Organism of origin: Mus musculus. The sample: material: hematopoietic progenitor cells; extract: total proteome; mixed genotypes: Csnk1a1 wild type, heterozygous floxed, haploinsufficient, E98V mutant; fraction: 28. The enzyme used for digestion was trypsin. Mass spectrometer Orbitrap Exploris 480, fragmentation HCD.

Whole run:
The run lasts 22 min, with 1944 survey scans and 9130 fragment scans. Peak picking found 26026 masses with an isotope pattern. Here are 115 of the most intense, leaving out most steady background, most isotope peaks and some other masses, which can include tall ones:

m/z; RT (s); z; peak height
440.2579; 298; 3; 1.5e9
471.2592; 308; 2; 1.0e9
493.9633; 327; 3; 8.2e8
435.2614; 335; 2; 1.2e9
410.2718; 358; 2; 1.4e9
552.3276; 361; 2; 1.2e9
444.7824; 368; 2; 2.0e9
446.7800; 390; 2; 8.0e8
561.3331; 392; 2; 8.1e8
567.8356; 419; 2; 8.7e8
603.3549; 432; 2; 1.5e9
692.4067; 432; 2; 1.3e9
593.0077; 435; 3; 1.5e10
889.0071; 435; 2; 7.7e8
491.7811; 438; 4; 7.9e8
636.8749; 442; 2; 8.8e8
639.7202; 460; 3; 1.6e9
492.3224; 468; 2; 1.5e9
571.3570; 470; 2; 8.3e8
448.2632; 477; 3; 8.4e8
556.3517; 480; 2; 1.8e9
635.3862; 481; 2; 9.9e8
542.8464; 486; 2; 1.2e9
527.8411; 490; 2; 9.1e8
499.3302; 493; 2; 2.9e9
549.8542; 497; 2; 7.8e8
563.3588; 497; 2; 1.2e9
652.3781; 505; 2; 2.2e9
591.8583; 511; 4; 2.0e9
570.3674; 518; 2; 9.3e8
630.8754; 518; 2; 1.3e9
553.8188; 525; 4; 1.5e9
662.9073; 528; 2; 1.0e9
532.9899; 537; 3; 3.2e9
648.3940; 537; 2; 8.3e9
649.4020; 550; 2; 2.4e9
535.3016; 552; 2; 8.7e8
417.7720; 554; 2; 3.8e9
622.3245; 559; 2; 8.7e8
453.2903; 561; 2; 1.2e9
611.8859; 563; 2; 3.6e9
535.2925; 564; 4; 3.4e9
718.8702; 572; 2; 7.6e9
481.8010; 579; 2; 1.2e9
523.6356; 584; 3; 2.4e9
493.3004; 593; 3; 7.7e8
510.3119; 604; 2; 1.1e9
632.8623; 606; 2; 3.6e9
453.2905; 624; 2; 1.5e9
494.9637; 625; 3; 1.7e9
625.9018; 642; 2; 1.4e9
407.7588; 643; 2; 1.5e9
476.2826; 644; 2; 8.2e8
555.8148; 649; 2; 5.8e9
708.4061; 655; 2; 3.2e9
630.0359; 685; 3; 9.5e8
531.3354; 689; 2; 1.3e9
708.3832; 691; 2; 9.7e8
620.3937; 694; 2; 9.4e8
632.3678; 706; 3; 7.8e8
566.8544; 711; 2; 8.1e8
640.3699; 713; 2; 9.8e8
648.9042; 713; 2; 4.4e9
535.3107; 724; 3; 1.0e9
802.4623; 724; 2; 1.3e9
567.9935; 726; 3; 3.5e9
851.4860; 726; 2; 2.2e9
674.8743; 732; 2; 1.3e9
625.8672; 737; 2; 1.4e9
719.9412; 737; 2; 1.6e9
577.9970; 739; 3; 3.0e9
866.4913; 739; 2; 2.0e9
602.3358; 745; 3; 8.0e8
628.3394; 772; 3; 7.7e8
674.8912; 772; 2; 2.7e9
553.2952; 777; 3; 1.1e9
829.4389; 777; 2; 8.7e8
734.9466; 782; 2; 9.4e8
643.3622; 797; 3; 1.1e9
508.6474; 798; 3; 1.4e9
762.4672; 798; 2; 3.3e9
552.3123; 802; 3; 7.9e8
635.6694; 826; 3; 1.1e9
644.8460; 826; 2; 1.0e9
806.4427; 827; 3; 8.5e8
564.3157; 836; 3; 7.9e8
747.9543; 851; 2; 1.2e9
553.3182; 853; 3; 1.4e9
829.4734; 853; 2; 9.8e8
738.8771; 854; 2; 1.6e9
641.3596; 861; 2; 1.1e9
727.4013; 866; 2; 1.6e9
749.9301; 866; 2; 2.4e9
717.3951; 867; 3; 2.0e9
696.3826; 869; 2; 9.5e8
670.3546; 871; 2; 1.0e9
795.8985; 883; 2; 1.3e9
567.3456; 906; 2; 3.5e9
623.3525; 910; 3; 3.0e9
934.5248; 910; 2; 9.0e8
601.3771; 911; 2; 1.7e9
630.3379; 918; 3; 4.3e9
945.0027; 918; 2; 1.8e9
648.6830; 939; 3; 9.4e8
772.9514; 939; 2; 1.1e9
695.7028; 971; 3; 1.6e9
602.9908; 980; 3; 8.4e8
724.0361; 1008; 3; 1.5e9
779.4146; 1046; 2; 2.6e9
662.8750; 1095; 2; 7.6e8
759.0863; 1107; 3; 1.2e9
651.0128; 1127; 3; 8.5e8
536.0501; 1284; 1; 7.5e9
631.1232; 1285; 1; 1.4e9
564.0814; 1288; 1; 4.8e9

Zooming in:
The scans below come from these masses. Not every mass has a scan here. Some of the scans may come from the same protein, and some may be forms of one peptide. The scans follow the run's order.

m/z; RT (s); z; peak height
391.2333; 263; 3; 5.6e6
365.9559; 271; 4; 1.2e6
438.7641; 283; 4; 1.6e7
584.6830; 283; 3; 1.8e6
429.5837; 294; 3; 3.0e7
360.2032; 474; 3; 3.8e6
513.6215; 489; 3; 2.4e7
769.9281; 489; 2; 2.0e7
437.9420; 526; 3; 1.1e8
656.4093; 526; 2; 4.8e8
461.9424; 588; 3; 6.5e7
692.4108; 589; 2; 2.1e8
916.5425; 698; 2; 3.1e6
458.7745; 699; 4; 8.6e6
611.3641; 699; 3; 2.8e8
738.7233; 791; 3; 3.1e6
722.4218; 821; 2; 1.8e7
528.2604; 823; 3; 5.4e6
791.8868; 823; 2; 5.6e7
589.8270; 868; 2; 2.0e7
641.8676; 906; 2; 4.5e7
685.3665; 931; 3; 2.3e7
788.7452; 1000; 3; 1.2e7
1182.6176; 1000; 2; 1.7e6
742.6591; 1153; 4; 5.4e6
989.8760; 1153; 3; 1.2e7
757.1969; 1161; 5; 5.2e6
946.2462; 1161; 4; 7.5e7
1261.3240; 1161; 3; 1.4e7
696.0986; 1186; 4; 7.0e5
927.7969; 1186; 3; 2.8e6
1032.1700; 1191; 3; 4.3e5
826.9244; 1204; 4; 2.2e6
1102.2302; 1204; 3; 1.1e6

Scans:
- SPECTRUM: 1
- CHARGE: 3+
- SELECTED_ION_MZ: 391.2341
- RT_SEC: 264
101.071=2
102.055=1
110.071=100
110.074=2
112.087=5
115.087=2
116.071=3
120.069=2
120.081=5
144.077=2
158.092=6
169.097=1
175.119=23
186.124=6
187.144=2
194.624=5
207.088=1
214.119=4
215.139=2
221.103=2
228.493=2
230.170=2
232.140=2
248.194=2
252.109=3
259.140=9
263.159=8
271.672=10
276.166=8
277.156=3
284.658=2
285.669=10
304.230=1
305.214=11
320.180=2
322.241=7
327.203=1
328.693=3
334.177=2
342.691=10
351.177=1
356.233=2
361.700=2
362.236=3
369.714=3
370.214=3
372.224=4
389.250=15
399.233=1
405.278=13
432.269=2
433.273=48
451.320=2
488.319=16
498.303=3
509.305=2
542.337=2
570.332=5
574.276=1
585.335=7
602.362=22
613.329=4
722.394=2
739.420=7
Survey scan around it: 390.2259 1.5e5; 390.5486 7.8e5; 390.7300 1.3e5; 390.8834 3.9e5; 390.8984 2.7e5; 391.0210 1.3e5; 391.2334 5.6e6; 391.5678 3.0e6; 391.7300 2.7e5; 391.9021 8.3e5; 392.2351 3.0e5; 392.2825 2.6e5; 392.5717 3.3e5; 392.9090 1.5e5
Top hit: (+304.21)-QHNVLTR [probable, 95%]
From: Non-receptor tyrosine-protein kinase TYK2 (Tyk2, Q9R117)
Assignments:
  101.071 Q immonium
  110.071 H immonium
  112.087 R-NH3 immonium
  158.092 y1-NH3
  175.119 y1
  186.124 y3-H2O++
  187.144 internal LT-CO
  214.119 internal NV
  215.139 internal LT
  252.109 internal HN
  259.140 y2-NH3
  276.166 y2
  277.156 b2-NH3++
  285.669 b2++
  305.214 intact tag
  327.203 internal NVL
  334.177 b3-NH3++
  342.691 b3++
  351.177 internal HNV
  361.700 y6-NH3++
  370.214 y6++
  372.224 y3-NH3
  389.250 y3
  405.278 a1
  433.273 b1
  488.319 y4
  542.337 a2
  570.332 b2
  585.335 y5-NH3
  602.362 y5
  722.394 y6-NH3
  739.420 y6

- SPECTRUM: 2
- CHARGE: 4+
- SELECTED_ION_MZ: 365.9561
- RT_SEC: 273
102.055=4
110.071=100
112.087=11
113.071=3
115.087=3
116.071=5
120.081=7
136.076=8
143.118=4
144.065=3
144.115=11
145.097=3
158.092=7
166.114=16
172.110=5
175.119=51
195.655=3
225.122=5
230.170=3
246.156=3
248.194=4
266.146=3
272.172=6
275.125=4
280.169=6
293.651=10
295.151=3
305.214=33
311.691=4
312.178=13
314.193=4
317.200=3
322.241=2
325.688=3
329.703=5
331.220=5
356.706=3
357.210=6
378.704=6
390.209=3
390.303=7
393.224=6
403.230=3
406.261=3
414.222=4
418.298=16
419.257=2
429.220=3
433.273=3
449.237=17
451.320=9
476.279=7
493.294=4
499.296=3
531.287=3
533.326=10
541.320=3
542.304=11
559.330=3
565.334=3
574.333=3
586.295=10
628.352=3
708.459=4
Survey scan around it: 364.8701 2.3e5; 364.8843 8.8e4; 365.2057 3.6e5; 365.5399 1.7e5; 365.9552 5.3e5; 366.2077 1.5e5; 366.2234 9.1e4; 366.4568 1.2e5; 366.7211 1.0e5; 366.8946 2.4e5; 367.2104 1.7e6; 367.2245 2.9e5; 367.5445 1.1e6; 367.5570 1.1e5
Top hit: (+304.21)-LDTAGLHHHR [confident, 99%]
From: Axin-1 (Axin1, O35625)
Assignments:
  110.071 H immonium
  112.087 R-NH3 immonium
  158.092 y1-NH3
  175.119 y1
  225.122 y3++
  275.125 internal HH
  293.651 y4++
  295.151 y2-NH3
  305.214 intact tag
  312.178 y2
  378.704 y6++
  390.303 a1
  414.222 y7++
  418.298 b1
  449.237 y3
  533.326 b2
  586.295 y4

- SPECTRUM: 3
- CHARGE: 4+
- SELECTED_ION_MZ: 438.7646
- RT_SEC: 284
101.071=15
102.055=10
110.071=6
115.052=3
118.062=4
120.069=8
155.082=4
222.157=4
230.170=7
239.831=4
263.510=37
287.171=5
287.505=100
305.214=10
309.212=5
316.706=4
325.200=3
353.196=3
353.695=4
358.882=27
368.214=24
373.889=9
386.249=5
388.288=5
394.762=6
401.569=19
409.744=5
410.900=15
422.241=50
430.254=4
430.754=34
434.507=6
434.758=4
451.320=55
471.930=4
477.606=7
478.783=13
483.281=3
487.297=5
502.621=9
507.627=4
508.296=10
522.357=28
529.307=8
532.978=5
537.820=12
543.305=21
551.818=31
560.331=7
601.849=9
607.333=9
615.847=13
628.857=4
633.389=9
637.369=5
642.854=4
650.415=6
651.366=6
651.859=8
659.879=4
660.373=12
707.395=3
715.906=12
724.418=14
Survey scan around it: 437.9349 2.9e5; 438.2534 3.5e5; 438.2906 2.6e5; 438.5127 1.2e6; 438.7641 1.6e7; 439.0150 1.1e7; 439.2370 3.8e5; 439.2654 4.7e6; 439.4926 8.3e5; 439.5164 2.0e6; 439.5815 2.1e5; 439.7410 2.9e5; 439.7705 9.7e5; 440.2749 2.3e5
Top hit: (+304.21)-RRQDLEQAK(+304.21) [confident, 99%]
From: Coiled-coil and C2 domain-containing protein 1B (Cc2d1b, Q8BRN9)
Assignments:
  101.071 Q immonium
  102.055 E immonium
  287.505 b4+++
  305.214 intact tag
  309.212 b2++
  325.200 b5+++
  368.214 b6+++
  410.900 b7+++
  422.241 b4-NH3++
  430.754 b4++
  434.507 precursor-NH3++++
  434.758 precursor-NH3++++ isotope
  451.320 y1
  478.783 b5-NH3++
  487.297 b5++
  522.357 y2
  543.305 b6-NH3++
  551.818 b6++
  607.333 b7-NH3++
  615.847 b7++
  633.389 y3-NH3
  642.854 b8-NH3++
  650.415 y3
  651.366 b8++

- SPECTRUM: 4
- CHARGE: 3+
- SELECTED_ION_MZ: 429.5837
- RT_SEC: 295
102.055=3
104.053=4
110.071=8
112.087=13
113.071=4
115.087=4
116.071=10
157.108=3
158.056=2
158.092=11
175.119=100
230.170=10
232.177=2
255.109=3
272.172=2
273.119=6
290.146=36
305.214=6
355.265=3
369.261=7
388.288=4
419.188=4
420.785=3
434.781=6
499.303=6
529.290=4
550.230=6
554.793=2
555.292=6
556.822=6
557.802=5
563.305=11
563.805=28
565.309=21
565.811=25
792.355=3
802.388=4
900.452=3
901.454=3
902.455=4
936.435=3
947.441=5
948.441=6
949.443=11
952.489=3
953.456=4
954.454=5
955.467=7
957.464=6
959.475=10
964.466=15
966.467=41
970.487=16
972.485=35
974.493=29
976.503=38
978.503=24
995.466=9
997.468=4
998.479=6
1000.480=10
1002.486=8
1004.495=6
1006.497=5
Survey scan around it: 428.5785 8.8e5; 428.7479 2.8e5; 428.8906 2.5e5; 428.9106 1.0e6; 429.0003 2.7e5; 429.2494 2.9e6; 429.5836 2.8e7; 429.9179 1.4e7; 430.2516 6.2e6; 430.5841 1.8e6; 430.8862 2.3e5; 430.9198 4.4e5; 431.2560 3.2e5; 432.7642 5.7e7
Top hit: no confident match

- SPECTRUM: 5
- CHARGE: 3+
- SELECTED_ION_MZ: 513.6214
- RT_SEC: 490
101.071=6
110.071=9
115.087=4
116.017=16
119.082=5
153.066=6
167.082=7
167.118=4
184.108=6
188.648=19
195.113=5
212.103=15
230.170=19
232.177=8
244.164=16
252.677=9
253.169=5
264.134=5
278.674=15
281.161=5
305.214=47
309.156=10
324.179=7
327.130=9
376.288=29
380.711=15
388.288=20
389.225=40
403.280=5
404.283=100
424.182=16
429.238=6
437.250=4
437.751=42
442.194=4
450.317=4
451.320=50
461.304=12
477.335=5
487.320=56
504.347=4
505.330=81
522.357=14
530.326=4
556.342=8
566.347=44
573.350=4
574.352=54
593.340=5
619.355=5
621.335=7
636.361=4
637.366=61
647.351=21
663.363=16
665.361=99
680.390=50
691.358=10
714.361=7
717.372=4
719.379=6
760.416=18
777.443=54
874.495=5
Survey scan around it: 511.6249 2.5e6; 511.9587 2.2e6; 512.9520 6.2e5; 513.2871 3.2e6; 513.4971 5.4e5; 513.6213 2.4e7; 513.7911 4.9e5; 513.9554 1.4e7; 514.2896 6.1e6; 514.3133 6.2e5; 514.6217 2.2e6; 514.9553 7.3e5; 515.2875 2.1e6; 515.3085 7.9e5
Top hit: (+304.21)-VTC(+57.02)PPNDK(+304.21) [confident, 99%]
From: Myeloperoxidase (Mpo, P11247)
Assignments:
  167.118 internal PP-CO
  184.108 internal PN-CO
  195.113 internal PP
  212.103 internal PN
  305.214 intact tag
  309.156 internal PPN
  327.130 internal PND
  376.288 a1
  380.711 y4-NH3++
  389.225 y4++
  404.283 b1
  424.182 internal PPND
  429.238 y5-NH3++
  437.751 y5++
  451.320 y1
  477.335 a2
  487.320 b2-H2O
  505.330 b2
  566.347 y2
  637.366 a3
  647.351 b3-H2O
  663.363 y3-NH3
  665.361 b3
  680.390 y3
  760.416 y4-NH3
  777.443 y4
  874.495 y5

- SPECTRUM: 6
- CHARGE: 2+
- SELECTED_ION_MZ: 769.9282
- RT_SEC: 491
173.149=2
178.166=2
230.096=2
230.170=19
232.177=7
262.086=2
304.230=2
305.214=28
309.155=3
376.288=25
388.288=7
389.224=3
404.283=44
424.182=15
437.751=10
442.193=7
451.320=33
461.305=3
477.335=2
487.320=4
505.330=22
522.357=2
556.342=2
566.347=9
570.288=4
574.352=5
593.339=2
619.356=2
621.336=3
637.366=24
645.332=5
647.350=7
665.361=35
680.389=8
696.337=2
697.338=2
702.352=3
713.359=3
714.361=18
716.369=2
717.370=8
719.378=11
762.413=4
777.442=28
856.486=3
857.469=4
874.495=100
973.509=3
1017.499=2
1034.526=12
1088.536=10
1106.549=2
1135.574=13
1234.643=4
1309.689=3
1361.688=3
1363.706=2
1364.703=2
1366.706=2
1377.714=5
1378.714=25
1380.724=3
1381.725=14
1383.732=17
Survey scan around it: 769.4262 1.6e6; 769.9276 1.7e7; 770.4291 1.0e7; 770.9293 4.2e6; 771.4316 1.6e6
The same neutral mass as scan 5, in a different charge state and at about the same time. The peaks in common include scan 5's b3, y1, y2, y3, y4, y4++, y5 and y5++.
Top hit: (+304.21)-VTC(+57.02)PPNDK(+304.21) [confident, 99%]
From: Myeloperoxidase (Mpo, P11247)
Assignments:
  262.086 internal TC(+57.02)
  305.214 intact tag
  309.155 internal PPN
  376.288 a1
  389.224 y4++
  404.283 b1
  424.182 internal PPND
  437.751 y5++
  451.320 y1
  477.335 a2
  487.320 b2-H2O
  505.330 b2
  566.347 y2
  637.366 a3
  647.350 b3-H2O
  665.361 b3
  680.389 y3
  762.413 b4
  777.442 y4
  856.486 y5-H2O
  857.469 y5-NH3
  874.495 y5
  973.509 b6
  1017.499 y6-NH3
  1034.526 y6
  1088.536 b7
  1135.574 y7

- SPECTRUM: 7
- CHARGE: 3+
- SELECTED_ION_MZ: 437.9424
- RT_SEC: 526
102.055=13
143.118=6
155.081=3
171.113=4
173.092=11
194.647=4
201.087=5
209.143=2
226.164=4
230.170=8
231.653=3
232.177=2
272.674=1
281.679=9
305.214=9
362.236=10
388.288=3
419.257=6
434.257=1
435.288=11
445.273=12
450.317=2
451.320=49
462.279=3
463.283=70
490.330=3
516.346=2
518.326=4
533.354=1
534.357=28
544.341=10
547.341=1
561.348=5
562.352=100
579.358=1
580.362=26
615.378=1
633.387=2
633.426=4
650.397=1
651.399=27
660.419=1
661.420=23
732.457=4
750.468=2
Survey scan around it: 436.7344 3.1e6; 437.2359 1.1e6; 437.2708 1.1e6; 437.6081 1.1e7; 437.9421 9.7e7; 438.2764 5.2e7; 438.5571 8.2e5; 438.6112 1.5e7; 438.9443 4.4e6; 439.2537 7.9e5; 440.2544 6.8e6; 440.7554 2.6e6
Top hit: (+304.21)-GTVVAEK(+304.21) [confident, 99%]
From: Coronin-1A (Coro1a, O89053)
Assignments:
  102.055 E immonium
  143.118 internal VA-CO
  171.113 internal VA
  173.092 internal AE-CO
  201.087 internal AE
  226.164 y1++
  281.679 y2-H2O++
  305.214 intact tag
  362.236 b1
  435.288 a2
  445.273 b2-H2O
  451.320 y1
  463.283 b2
  534.357 a3
  544.341 b3-H2O
  562.352 b3
  580.362 y2
  633.387 y3-H2O
  633.426 a4
  651.399 y3
  661.420 b4
  732.457 b5
  750.468 y4

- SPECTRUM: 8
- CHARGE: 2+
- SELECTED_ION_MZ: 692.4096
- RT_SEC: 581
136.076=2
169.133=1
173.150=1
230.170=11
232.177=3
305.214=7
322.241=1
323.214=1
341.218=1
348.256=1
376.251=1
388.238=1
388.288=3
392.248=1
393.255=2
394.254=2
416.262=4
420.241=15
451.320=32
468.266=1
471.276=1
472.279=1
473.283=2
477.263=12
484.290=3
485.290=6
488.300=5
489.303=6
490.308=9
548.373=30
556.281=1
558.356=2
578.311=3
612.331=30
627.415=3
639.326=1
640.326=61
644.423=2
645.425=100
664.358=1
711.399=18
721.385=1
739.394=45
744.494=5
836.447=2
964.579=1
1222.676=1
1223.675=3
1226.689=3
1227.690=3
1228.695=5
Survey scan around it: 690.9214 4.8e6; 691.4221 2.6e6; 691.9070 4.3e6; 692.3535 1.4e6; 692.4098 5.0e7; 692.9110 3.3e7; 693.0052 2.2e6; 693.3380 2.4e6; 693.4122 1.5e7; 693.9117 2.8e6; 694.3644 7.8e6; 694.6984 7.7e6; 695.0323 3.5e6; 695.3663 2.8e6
Top hit: (+304.21)-DGYVPPK(+304.21) [confident, 99%]
From: Coronin-1A (Coro1a, O89053)
Assignments:
  136.076 Y immonium
  305.214 intact tag
  392.248 a1
  420.241 b1
  451.320 y1
  477.263 b2
  548.373 y2
  612.331 a3
  627.415 y3-H2O
  640.326 b3
  645.425 y3
  711.399 a4
  721.385 b4-H2O
  739.394 b4
  744.494 y4
  836.447 b5
  964.579 y6

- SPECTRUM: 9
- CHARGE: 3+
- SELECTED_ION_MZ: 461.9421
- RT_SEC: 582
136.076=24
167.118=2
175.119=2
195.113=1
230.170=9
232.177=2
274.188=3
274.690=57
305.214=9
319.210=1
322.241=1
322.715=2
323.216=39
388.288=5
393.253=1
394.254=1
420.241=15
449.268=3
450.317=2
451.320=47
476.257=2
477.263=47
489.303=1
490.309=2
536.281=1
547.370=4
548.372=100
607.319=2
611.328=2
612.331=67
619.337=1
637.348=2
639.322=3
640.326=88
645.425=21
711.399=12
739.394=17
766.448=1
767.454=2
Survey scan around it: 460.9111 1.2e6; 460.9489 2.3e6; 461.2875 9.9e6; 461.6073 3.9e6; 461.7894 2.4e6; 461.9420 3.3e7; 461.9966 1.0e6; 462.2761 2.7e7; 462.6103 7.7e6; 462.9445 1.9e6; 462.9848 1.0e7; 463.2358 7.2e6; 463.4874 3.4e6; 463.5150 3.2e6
Same neutral mass as scan 8, at another charge and at about the same time. The peaks in common include scan 8's b1, b2, b3, b4, y1, y2 and y3.
Top hit: (+304.21)-DGYVPPK(+304.21) [probable, 95%]
From: Coronin-1A (Coro1a, O89053)
Assignments:
  136.076 Y immonium
  167.118 internal PP-CO
  195.113 internal PP
  274.690 y2++
  305.214 intact tag
  323.216 y3++
  420.241 b1
  449.268 a2
  451.320 y1
  477.263 b2
  548.372 y2
  612.331 a3
  640.326 b3
  645.425 y3
  711.399 a4
  739.394 b4

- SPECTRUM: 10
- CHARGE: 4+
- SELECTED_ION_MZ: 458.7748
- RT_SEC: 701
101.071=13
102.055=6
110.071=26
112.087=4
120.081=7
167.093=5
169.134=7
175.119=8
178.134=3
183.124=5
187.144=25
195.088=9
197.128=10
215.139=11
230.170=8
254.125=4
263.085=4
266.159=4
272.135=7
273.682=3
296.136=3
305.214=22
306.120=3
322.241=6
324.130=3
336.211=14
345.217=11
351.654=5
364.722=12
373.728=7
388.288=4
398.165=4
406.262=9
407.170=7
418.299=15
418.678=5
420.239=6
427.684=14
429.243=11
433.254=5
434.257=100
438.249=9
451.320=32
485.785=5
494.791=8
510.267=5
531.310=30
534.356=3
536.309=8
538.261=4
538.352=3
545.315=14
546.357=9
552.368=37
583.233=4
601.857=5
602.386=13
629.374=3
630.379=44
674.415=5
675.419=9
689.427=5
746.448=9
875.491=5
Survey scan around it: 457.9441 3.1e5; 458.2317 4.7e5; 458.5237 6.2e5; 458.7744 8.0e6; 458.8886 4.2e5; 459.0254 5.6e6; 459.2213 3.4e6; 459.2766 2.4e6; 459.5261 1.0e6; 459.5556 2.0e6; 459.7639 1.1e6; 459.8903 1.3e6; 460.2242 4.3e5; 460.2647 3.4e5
Top hit: (+304.21)-EPVITLEGHTK(+304.21) [confident, 99%]
From: Coronin-1A (Coro1a, O89053)
Assignments:
  102.055 E immonium
  110.071 H immonium
  167.093 internal GH-CO
  169.134 internal PV-CO
  187.144 internal IT-CO
  195.088 internal GH
  197.128 internal PV
  215.139 internal IT
  296.136 internal GHT
  305.214 intact tag
  306.120 internal EGH-H2O
  324.130 internal EGH
  336.211 y3-H2O++
  345.217 y3++
  364.722 y4-H2O++
  373.728 y4++
  406.262 a1
  429.243 y5-H2O++
  434.257 b1
  438.249 y5++
  451.320 y1
  485.785 y6-H2O++
  494.791 y6++
  531.310 b2
  534.356 y2-H2O
  536.309 y7-H2O++
  545.315 y7++
  552.368 y2
  601.857 y8++
  602.386 a3
  630.379 b3
  689.427 y3
  746.448 y4
  875.491 y5

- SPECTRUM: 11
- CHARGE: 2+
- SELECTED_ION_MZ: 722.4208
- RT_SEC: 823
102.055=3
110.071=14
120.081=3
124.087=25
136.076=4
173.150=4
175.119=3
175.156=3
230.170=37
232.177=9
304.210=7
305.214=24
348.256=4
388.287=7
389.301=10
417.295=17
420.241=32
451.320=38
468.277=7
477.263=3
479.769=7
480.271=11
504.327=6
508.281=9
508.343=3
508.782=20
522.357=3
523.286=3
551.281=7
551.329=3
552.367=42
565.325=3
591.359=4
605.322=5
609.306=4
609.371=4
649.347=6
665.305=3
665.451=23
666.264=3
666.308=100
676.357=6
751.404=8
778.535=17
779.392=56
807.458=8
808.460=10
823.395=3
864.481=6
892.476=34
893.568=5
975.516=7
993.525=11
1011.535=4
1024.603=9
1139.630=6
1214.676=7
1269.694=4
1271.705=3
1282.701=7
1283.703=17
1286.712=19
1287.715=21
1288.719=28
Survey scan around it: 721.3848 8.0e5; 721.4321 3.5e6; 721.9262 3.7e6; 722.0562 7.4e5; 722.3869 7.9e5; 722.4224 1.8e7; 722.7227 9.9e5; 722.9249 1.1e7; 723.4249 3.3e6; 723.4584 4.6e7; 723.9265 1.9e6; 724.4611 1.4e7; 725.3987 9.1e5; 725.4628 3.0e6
Top hit: (+304.21)-DMDIITK(+304.21) [confident, 99%]
From: Pre-mRNA-splicing factor 18 (Prpf18, Q8BM39)
Assignments:
  305.214 intact tag
  420.241 b1
  451.320 y1
  523.286 a2
  551.281 b2
  552.367 y2
  665.451 y3
  666.308 b3
  778.535 y4
  779.392 b4
  864.481 a5
  892.476 b5
  893.568 y5
  975.516 b6-H2O
  993.525 b6
  1024.603 y6

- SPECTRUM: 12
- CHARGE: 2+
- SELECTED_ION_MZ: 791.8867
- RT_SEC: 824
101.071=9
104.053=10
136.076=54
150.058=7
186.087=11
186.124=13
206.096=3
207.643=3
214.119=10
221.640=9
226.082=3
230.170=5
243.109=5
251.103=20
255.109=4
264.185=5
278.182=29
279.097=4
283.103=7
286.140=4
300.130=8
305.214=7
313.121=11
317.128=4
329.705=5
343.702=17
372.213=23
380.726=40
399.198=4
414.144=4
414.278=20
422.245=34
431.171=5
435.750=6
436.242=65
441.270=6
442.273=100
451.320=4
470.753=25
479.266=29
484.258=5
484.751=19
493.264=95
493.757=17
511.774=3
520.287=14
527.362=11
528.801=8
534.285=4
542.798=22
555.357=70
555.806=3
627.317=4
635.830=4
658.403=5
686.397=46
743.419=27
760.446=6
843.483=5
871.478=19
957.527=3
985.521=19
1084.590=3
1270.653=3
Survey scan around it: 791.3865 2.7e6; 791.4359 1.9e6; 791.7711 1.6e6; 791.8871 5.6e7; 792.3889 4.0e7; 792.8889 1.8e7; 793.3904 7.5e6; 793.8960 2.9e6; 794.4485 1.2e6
Top hit: (+304.21)-HIMGQNVADYM [confident, 99%]
From: Large ribosomal subunit protein uL18 (Rpl5, P47962)
Assignments:
  101.071 Q immonium
  104.053 M immonium
  136.076 Y immonium
  150.058 y1
  186.087 internal GQ
  186.124 internal NV-CO
  214.119 internal NV
  243.109 internal QN
  251.103 internal DY-CO
  279.097 internal DY
  286.140 internal VAD
  300.130 internal GQN
  305.214 intact tag
  313.121 y2
  317.128 internal MGQ
  399.198 internal GQNV
  414.278 a1
  431.171 internal MGQN
  436.242 b5++
  442.273 b1
  484.258 b6-H2O++
  484.751 b6-NH3++
  493.264 b6++
  527.362 a2
  534.285 b7-NH3++
  542.798 b7++
  555.357 b2
  627.317 b9-NH3++
  635.830 b9++
  658.403 a3
  686.397 b3
  743.419 b4
  843.483 a5
  871.478 b5
  957.527 a6
  985.521 b6
  1084.590 b7
  1270.653 b9

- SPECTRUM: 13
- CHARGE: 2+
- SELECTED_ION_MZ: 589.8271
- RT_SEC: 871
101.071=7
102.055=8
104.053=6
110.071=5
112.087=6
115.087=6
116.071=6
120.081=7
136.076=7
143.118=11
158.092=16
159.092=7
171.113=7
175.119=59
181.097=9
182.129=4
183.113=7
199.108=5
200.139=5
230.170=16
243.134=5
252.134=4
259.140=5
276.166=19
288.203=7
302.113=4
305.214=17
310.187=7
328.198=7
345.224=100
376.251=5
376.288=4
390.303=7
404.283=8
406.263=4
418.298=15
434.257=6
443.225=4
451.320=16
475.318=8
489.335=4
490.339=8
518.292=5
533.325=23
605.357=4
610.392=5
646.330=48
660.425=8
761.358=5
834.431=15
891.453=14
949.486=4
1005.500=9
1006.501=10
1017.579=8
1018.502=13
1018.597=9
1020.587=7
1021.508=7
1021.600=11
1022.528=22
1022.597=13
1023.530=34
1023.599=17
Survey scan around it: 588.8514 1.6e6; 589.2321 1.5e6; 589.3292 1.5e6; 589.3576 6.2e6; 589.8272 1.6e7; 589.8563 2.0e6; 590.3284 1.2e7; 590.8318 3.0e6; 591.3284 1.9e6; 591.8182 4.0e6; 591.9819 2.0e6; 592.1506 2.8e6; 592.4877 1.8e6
Top hit: (+304.21)-LDWDGIR [probable, 95%]
From: Lysophosphatidylcholine acyltransferase 2 (Lpcat2, Q8BYI6)
Assignments:
  112.087 R-NH3 immonium
  143.118 internal GI-CO
  158.092 y1-NH3
  159.092 W immonium
  171.113 internal GI
  175.119 y1
  288.203 y2
  302.113 internal DW
  305.214 intact tag
  328.198 y3-NH3
  345.224 y3
  390.303 a1
  418.298 b1
  443.225 y4-NH3
  533.325 b2
  646.330 y5
  761.358 y6
  834.431 b4
  891.453 b5

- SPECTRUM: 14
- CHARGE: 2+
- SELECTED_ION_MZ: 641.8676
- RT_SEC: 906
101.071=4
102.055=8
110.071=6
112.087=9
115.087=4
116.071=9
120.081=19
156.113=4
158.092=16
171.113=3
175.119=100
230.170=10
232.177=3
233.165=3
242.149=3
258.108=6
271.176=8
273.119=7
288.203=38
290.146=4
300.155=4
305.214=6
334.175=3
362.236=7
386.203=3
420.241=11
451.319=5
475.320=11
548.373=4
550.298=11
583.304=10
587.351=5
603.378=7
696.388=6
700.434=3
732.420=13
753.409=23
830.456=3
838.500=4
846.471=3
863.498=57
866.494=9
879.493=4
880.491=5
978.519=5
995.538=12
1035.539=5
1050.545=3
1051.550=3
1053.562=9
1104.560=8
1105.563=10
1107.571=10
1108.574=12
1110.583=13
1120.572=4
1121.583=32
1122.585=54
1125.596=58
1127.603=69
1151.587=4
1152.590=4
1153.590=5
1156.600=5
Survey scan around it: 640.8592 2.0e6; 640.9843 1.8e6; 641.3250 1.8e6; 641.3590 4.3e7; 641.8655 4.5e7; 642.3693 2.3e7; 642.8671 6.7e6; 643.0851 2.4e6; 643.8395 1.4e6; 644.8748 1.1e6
Top hit: (+304.21)-DYLGLEIR [confident, 99%]
From: Kinetochore protein Spc25 (Spc25, Q3UA16)
Assignments:
  102.055 E immonium
  112.087 R-NH3 immonium
  158.092 y1-NH3
  175.119 y1
  271.176 y2-NH3
  288.203 y2
  300.155 internal GLE
  305.214 intact tag
  334.175 internal YLG
  420.241 b1
  583.304 b2
  587.351 y5
  696.388 b3
  700.434 y6
  753.409 b4
  838.500 a5
  846.471 y7-NH3
  863.498 y7
  866.494 b5
  995.538 b6

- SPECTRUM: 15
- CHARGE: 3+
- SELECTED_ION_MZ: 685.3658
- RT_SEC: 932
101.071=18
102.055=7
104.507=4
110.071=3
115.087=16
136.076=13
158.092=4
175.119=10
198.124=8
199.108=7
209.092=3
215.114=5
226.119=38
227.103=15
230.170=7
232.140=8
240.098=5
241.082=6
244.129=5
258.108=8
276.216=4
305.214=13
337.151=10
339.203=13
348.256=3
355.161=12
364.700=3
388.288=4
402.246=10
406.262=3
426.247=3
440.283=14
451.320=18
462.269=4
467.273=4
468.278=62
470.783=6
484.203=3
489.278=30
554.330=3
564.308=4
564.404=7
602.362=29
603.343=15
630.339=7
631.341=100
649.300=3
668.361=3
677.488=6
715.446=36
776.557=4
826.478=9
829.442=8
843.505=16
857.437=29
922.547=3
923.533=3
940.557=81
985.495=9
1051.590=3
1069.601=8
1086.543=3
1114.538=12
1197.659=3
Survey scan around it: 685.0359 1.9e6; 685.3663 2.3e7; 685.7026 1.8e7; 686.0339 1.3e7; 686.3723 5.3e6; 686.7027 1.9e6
Top hit: (+304.21)-YYPEQEPQLLSGIGR [confident, 99%]
From: Trafficking protein particle complex subunit 12 (Trappc12, Q8K2L8)
Assignments:
  101.071 Q immonium
  102.055 E immonium
  136.076 Y immonium
  158.092 y1-NH3
  175.119 y1
  198.124 internal PQ-CO
  199.108 internal PE-CO
  209.092 internal PE-H2O
  215.114 y2-NH3
  226.119 internal PQ
  227.103 internal PE
  232.140 y2
  240.098 internal EQ-H2O
  258.108 internal EQ
  305.214 intact tag
  337.151 internal PEQ-H2O
  339.203 internal PQL
  355.161 internal PEQ
  402.246 y4
  440.283 a1
  462.269 y9-NH3++
  468.278 b1
  470.783 y9++
  484.203 internal PEQE
  489.278 y5
  602.362 y6
  603.343 a2
  631.341 b2
  715.446 y7
  826.478 y8-NH3
  829.442 a4
  843.505 y8
  857.437 b4
  922.547 y9-H2O
  923.533 y9-NH3
  940.557 y9
  985.495 b5
  1051.590 y10-H2O
  1069.601 y10
  1086.543 a6
  1114.538 b6
  1197.659 y11

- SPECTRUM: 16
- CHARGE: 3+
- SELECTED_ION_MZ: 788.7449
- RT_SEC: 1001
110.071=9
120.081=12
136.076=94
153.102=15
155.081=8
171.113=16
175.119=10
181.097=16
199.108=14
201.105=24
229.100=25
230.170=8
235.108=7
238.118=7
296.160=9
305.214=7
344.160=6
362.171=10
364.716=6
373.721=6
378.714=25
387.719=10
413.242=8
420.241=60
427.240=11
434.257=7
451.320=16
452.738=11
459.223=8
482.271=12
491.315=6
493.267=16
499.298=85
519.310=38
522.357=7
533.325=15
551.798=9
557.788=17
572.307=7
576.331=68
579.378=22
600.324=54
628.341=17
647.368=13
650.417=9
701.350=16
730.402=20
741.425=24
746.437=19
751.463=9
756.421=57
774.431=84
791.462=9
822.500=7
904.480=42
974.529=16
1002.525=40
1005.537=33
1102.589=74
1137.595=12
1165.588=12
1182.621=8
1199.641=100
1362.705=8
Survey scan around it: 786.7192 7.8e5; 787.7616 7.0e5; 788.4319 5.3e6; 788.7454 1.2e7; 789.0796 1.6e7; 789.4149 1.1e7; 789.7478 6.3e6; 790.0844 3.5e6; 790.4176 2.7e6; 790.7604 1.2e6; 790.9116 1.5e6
Top hit: (+304.21)-DVGPTPMYPPTYLEPGIGR [confident, 99%]
From: LIM domain-binding protein 1 (Ldb1, P70662)
Assignments:
  136.076 Y immonium
  155.081 internal GP
  171.113 internal GI
  175.119 y1
  181.097 internal PT-H2O
  199.108 internal PT
  201.105 internal PM-CO
  229.100 internal PM
  296.160 internal PTP
  305.214 intact tag
  344.160 internal PTY-H2O
  362.171 internal PTY
  420.241 b1
  459.223 internal YPPT
  482.271 y5-NH3
  491.315 a2
  499.298 y5
  519.310 b2
  551.798 y10++
  572.307 internal PPTYL
  576.331 b3
  600.324 y11++
  628.341 y6
  701.350 internal PPTYLE
  741.425 y7
  746.437 a5
  756.421 b5-H2O
  774.431 b5
  904.480 y8
  974.529 a7
  1002.525 b7
  1005.537 y9
  1102.589 y10
  1137.595 a8
  1165.588 b8
  1182.621 y11-NH3
  1199.641 y11
  1362.705 y12

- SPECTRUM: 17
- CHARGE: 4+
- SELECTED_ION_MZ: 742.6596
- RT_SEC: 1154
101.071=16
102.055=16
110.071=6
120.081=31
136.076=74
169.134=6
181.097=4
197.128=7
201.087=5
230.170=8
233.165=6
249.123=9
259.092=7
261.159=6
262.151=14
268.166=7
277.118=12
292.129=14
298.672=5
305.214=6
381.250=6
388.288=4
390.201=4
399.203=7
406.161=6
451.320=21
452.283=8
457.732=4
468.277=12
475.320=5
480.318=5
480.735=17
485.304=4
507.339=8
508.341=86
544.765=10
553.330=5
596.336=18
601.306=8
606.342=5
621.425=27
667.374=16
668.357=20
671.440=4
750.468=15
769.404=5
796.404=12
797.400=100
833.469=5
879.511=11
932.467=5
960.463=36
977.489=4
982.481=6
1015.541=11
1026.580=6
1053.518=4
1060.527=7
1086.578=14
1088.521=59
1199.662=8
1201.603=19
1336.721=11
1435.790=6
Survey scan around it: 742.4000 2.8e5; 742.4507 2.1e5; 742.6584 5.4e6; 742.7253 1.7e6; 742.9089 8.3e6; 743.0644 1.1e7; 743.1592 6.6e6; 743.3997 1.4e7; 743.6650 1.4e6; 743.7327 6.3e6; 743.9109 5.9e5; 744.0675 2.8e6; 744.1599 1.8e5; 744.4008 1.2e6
Top hit: (+304.21)-YQAEADAPVALVVHIAPESVLIDSR [confident, 99%]
From: Zinc phosphodiesterase ELAC protein 2 (Elac2, Q80Y81)
Assignments:
  101.071 Q immonium
  102.055 E immonium
  110.071 H immonium
  136.076 Y immonium
  262.151 y2
  268.166 internal APV
  305.214 intact tag
  381.250 internal PVAL
  468.277 b1
  480.318 internal PVALV
  596.336 b2
  667.374 b3
  982.481 b6
  1015.541 y9
  1053.518 b7
  1086.578 y10
  1199.662 y11
  1336.721 y12
  1435.790 y13

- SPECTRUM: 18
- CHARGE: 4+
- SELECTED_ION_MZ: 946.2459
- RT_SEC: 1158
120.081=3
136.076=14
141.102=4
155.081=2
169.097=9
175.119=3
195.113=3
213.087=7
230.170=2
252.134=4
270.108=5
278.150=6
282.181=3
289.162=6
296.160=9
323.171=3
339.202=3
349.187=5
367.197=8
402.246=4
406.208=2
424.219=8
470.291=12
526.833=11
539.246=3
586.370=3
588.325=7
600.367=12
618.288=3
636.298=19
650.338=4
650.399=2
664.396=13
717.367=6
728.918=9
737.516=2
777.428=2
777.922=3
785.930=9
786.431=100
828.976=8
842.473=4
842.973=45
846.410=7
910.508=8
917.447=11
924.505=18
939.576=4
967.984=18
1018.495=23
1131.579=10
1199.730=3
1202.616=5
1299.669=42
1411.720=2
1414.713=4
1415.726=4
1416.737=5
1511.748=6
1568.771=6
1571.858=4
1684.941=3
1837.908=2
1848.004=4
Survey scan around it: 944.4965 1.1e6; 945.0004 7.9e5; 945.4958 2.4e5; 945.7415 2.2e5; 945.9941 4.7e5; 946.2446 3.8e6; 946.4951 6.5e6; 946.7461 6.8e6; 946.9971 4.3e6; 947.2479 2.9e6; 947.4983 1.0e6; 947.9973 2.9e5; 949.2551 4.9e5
Top hit: (+304.21)-K(+304.21)SDLFQEDLYPPTAGPDPALTAEEWLGGR [confident, 99%]
From: Coronin-1A (Coro1a, O89053)
Assignments:
  120.081 F immonium
  136.076 Y immonium
  141.102 internal PA-CO
  155.081 internal GP
  169.097 internal PA
  175.119 y1
  195.113 internal PP
  213.087 internal PD
  270.108 internal GPD
  278.150 internal PPT-H2O
  282.181 internal PAL
  289.162 y3
  296.160 internal PPT
  367.197 internal PPTA
  402.246 y4
  424.219 internal PPTAG
  470.291 b3++
  526.833 b4++
  539.246 internal PTAGPD
  588.325 y5
  600.367 b5++
  650.338 y12++
  664.396 b6++
  717.367 y6
  728.918 b7++
  737.516 b1
  777.428 b8-H2O++
  777.922 b8-NH3++
  786.431 b8++
  842.973 b9++
  846.410 y7
  917.447 y8
  924.505 b10++
  939.576 b3
  967.984 y19++
  1018.495 y9
  1131.579 y10
  1199.730 b5
  1202.616 y11
  1299.669 y12
  1511.748 y14
  1568.771 y15
  1571.858 b8
  1684.941 b9
  1837.908 y18
  1848.004 b10

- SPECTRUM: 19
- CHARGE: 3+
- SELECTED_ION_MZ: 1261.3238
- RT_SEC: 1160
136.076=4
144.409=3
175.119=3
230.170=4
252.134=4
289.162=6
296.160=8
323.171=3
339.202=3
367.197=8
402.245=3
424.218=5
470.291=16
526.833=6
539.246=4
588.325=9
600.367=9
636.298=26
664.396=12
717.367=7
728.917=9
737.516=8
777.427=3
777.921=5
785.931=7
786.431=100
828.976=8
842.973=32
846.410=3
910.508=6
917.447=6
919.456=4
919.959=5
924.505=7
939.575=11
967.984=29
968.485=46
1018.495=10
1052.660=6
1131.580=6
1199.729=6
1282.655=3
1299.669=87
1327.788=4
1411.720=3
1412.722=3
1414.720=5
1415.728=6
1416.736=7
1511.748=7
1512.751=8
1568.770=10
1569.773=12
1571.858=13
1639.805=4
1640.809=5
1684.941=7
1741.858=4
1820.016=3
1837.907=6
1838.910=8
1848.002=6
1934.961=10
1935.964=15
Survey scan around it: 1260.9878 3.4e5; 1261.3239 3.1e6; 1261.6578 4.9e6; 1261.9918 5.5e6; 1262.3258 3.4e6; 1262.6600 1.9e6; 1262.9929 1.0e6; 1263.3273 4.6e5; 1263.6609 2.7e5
Same neutral mass as scan 18, at another charge and at about the same time. Recurring here: that scan's y8, y9, y10, y12, y14, y15, y18 and y19++.
Top hit: (+304.21)-K(+304.21)SDLFQEDLYPPTAGPDPALTAEEWLGGR [confident, 99%]
From: Coronin-1A (Coro1a, O89053)
Assignments:
  136.076 Y immonium
  175.119 y1
  289.162 y3
  296.160 internal PPT
  367.197 internal PPTA
  402.245 y4
  424.218 internal PPTAG
  470.291 b3++
  526.833 b4++
  539.246 internal PTAGPD
  588.325 y5
  600.367 b5++
  664.396 b6++
  717.367 y6
  728.917 b7++
  737.516 b1
  777.427 b8-H2O++
  777.921 b8-NH3++
  786.431 b8++
  842.973 b9++
  846.410 y7
  917.447 y8
  919.456 y18++
  919.959 y18++ isotope
  924.505 b10++
  939.575 b3
  967.984 y19++
  968.485 y19++ isotope
  1018.495 y9
  1052.660 b4
  1131.580 y10
  1199.729 b5
  1299.669 y12
  1327.788 b6
  1511.748 y14
  1512.751 y14 isotope
  1568.770 y15
  1569.773 y15 isotope
  1571.858 b8
  1639.805 y16
  1640.809 y16 isotope
  1684.941 b9
  1820.016 a10
  1837.907 y18
  1838.910 y18 isotope
  1848.002 b10
  1934.961 y19
  1935.964 y19 isotope

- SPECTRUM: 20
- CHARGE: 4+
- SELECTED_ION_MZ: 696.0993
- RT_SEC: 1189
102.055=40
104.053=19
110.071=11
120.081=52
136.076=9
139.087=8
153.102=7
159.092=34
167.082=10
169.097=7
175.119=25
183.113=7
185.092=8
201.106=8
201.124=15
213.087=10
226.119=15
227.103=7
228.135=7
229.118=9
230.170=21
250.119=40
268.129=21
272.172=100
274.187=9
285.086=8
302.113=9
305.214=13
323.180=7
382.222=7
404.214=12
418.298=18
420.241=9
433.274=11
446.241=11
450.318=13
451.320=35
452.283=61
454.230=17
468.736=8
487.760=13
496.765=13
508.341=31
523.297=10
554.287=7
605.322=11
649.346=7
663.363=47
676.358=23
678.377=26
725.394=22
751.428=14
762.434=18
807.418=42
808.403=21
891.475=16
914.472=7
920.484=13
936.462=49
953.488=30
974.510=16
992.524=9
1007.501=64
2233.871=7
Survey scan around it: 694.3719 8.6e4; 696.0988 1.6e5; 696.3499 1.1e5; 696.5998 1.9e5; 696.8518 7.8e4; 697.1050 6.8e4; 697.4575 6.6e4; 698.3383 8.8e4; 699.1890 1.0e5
Top hit: (+304.21)-QTEVETVMSEVSGFPMPQLDPR [probable, 90%]
From: Bystin (Bysl, O54825)
Assignments:
  102.055 E immonium
  104.053 M immonium
  120.081 F immonium
  175.119 y1
  272.172 y2
  305.214 intact tag
  433.274 b1
  454.230 internal PQLD
  468.736 y8-NH3++
  663.363 b3
  725.394 y6
  762.434 b4
  891.475 b5
  936.462 y8-NH3
  953.488 y8
  974.510 b6-H2O
  992.524 b6

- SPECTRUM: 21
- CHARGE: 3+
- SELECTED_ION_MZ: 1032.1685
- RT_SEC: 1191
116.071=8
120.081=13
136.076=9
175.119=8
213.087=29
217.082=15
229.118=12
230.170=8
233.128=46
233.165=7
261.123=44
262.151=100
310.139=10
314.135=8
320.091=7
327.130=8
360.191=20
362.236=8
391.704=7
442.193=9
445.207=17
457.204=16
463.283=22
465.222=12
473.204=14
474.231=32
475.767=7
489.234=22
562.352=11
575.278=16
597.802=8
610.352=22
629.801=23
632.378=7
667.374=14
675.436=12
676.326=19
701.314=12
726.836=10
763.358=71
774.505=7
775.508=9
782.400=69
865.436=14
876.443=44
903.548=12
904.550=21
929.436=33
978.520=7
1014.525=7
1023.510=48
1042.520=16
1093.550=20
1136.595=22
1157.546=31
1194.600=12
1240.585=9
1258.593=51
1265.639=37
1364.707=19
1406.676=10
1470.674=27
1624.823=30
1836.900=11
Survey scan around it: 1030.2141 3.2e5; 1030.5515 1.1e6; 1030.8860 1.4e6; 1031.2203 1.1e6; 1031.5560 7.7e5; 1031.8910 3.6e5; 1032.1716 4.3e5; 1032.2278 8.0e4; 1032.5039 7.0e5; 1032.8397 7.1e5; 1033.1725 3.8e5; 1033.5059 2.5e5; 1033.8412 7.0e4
Top hit: (+304.21)-GTFGDM(+15.99)LDTPDPYVELFISTTPDSR [confident, 99%]
From: Cytosolic phospholipase A2 (Pla2g4a, P47713)
Assignments:
  120.081 F immonium
  136.076 Y immonium
  175.119 y1
  213.087 internal PD
  217.082 internal DT
  229.118 internal LD
  233.128 internal PY-CO
  261.123 internal PY
  262.151 y2
  310.139 internal PDP
  314.135 internal DTP
  320.091 internal GDM(+15.99)
  360.191 internal PYV
  362.236 b1
  457.204 y4-NH3
  463.283 b2
  473.204 internal PDPY
  474.231 y4
  489.234 internal PYVE
  575.278 y5
  610.352 b3
  667.374 b4
  676.326 y6
  701.314 internal PDPYVE
  763.358 y7
  782.400 b5
  865.436 b6-CH4SO
  876.443 y8
  929.436 b6
  978.520 b7-CH4SO
  1014.525 a7
  1023.510 y9
  1042.520 b7
  1093.550 b8-CH4SO
  1136.595 y10
  1157.546 b8
  1194.600 b9-CH4SO
  1240.585 b9-H2O
  1258.593 b9
  1265.639 y11
  1364.707 y12
  1406.676 b11-CH4SO
  1470.674 b11
  1624.823 y14
  1836.900 y16

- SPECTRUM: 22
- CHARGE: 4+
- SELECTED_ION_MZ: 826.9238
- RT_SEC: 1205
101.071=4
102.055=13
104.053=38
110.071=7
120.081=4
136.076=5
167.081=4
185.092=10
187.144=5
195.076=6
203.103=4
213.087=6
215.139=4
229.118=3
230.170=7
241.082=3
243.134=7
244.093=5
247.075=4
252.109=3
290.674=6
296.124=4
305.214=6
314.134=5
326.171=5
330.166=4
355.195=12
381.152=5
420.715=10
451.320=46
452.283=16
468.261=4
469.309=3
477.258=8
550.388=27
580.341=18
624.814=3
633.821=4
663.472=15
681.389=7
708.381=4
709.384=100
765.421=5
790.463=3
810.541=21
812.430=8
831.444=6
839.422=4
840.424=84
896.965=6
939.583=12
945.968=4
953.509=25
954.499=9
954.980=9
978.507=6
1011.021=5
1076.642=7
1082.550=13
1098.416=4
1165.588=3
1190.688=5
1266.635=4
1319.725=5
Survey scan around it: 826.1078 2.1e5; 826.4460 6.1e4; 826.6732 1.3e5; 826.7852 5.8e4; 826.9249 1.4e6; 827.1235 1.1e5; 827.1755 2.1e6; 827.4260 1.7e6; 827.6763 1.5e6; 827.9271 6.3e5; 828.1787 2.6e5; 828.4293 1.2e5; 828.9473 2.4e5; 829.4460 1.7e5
Top hit: (+304.21)-FQEMIETTLDMDQVENHEFLVK(+304.21) [confident, 99%]
From: DNA mismatch repair protein Msh2 (Msh2, P43247)
Assignments:
  101.071 Q immonium
  102.055 E immonium
  104.053 M immonium
  110.071 H immonium
  120.081 F immonium
  185.092 internal TT-H2O
  187.144 internal TL-CO
  203.103 internal TT
  215.139 internal TL
  229.118 internal LD
  243.134 internal IE
  244.093 internal DQ
  247.075 internal DM
  252.109 internal NH
  305.214 intact tag
  330.166 internal TLD
  381.152 internal ENH
  451.320 y1
  452.283 b1
  550.388 y2
  580.341 b2
  663.472 y3
  681.389 a3
  709.384 b3
  765.421 y10-NH3++
  810.541 y4
  812.430 a4
  831.444 y11++
  840.424 b4
  896.965 y12++
  939.583 y5
  945.968 y13-NH3++
  953.509 b5
  1011.021 y14++
  1076.642 y6
  1082.550 b6
  1165.588 b7-H2O
  1190.688 y7
  1266.635 b8-H2O
  1319.725 y8

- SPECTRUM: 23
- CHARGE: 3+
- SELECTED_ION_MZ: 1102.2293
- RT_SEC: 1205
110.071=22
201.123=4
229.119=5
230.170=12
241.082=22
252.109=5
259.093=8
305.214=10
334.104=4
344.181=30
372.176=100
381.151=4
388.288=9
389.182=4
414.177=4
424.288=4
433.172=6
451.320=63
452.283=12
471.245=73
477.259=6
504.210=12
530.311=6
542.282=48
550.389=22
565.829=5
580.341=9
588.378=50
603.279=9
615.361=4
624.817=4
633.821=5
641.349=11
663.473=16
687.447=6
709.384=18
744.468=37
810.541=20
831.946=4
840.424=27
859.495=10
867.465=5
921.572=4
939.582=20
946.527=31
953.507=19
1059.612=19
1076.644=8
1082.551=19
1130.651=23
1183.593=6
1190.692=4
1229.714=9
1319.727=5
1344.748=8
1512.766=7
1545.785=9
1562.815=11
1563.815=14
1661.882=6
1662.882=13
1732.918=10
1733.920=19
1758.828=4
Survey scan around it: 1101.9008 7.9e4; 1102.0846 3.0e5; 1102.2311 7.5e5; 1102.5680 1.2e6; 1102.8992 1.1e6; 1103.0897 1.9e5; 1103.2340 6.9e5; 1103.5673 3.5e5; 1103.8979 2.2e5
Same neutral mass as scan 22, at another charge and at about the same time. Recurring here: that scan's y1, y2, y3, y4, y5, y6, y7 and y8.
Top hit: (+304.21)-FQEMIETTLDMDQVENHEFLVK(+304.21) [confident, 99%]
From: DNA mismatch repair protein Msh2 (Msh2, P43247)
Assignments:
  110.071 H immonium
  305.214 intact tag
  344.181 internal IET
  381.151 internal ENH
  414.177 internal HEF
  424.288 a1
  451.320 y1
  452.283 b1
  530.311 y6-NH3++
  550.389 y2
  580.341 b2
  663.473 y3
  709.384 b3
  810.541 y4
  840.424 b4
  921.572 y5-H2O
  939.582 y5
  953.507 b5
  1059.612 y6-NH3
  1076.644 y6
  1082.551 b6
  1183.593 b7
  1190.692 y7
  1319.727 y8
  1512.766 b10
  1661.882 y11
  1758.828 b12

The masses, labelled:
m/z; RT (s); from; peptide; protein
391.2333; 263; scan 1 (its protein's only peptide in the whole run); (+304.21)-QHNVLTR; Tyk2 (rests on one peptide)
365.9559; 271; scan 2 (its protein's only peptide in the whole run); (+304.21)-LDTAGLHHHR; Axin1 (rests on one peptide)
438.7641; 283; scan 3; (+304.21)-RRQDLEQAK(+304.21); Cc2d1b
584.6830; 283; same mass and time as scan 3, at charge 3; (+304.21)-RRQDLEQAK(+304.21); Cc2d1b
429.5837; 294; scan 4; not assigned; -
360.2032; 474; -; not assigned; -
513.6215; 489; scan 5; (+304.21)-VTC(+57.02)PPNDK(+304.21); Mpo
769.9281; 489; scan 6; (+304.21)-VTC(+57.02)PPNDK(+304.21); Mpo
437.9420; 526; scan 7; (+304.21)-GTVVAEK(+304.21); Coro1a
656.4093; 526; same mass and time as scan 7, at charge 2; (+304.21)-GTVVAEK(+304.21); Coro1a
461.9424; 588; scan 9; (+304.21)-DGYVPPK(+304.21); Coro1a
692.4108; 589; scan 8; (+304.21)-DGYVPPK(+304.21); Coro1a
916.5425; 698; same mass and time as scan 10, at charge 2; (+304.21)-EPVITLEGHTK(+304.21); Coro1a
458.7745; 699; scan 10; (+304.21)-EPVITLEGHTK(+304.21); Coro1a
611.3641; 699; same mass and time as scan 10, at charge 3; (+304.21)-EPVITLEGHTK(+304.21); Coro1a
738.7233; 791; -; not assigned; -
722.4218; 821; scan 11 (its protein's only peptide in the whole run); (+304.21)-DMDIITK(+304.21); Prpf18 (rests on one peptide)
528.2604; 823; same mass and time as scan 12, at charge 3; (+304.21)-HIMGQNVADYM; Rpl5
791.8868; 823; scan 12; (+304.21)-HIMGQNVADYM; Rpl5
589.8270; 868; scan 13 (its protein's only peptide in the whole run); (+304.21)-LDWDGIR; Lpcat2 (rests on one peptide)
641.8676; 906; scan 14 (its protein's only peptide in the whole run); (+304.21)-DYLGLEIR; Spc25 (rests on one peptide)
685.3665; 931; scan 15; (+304.21)-YYPEQEPQLLSGIGR; Trappc12
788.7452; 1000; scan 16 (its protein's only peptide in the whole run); (+304.21)-DVGPTPMYPPTYLEPGIGR; Ldb1 (rests on one peptide)
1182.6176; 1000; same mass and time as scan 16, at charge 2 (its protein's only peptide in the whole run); (+304.21)-DVGPTPMYPPTYLEPGIGR; Ldb1 (rests on one peptide)
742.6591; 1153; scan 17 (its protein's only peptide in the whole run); (+304.21)-YQAEADAPVALVVHIAPESVLIDSR; Elac2 (rests on one peptide)
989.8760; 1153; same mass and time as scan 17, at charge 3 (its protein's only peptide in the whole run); (+304.21)-YQAEADAPVALVVHIAPESVLIDSR; Elac2 (rests on one peptide)
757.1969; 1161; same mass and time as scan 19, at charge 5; (+304.21)-K(+304.21)SDLFQEDLYPPTAGPDPALTAEEWLGGR; Coro1a
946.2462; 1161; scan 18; (+304.21)-K(+304.21)SDLFQEDLYPPTAGPDPALTAEEWLGGR; Coro1a
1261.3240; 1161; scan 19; (+304.21)-K(+304.21)SDLFQEDLYPPTAGPDPALTAEEWLGGR; Coro1a
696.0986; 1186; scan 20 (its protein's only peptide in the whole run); (+304.21)-QTEVETVMSEVSGFPMPQLDPR; Bysl (rests on one peptide)
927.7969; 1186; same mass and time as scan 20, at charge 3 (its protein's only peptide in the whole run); (+304.21)-QTEVETVMSEVSGFPMPQLDPR; Bysl (rests on one peptide)
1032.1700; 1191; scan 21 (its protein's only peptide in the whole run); (+304.21)-GTFGDM(+15.99)LDTPDPYVELFISTTPDSR; Pla2g4a (rests on one peptide)
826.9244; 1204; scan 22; (+304.21)-FQEMIETTLDMDQVENHEFLVK(+304.21); Msh2
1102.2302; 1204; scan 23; (+304.21)-FQEMIETTLDMDQVENHEFLVK(+304.21); Msh2

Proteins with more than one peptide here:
- Scans 7, 8, 9, 10, 18 and 19: 4 peptides of Coronin-1A (Coro1a, O89053). These scans cover residues 122-132, 208-214, 355-383 and 394-400 of its 461 residues.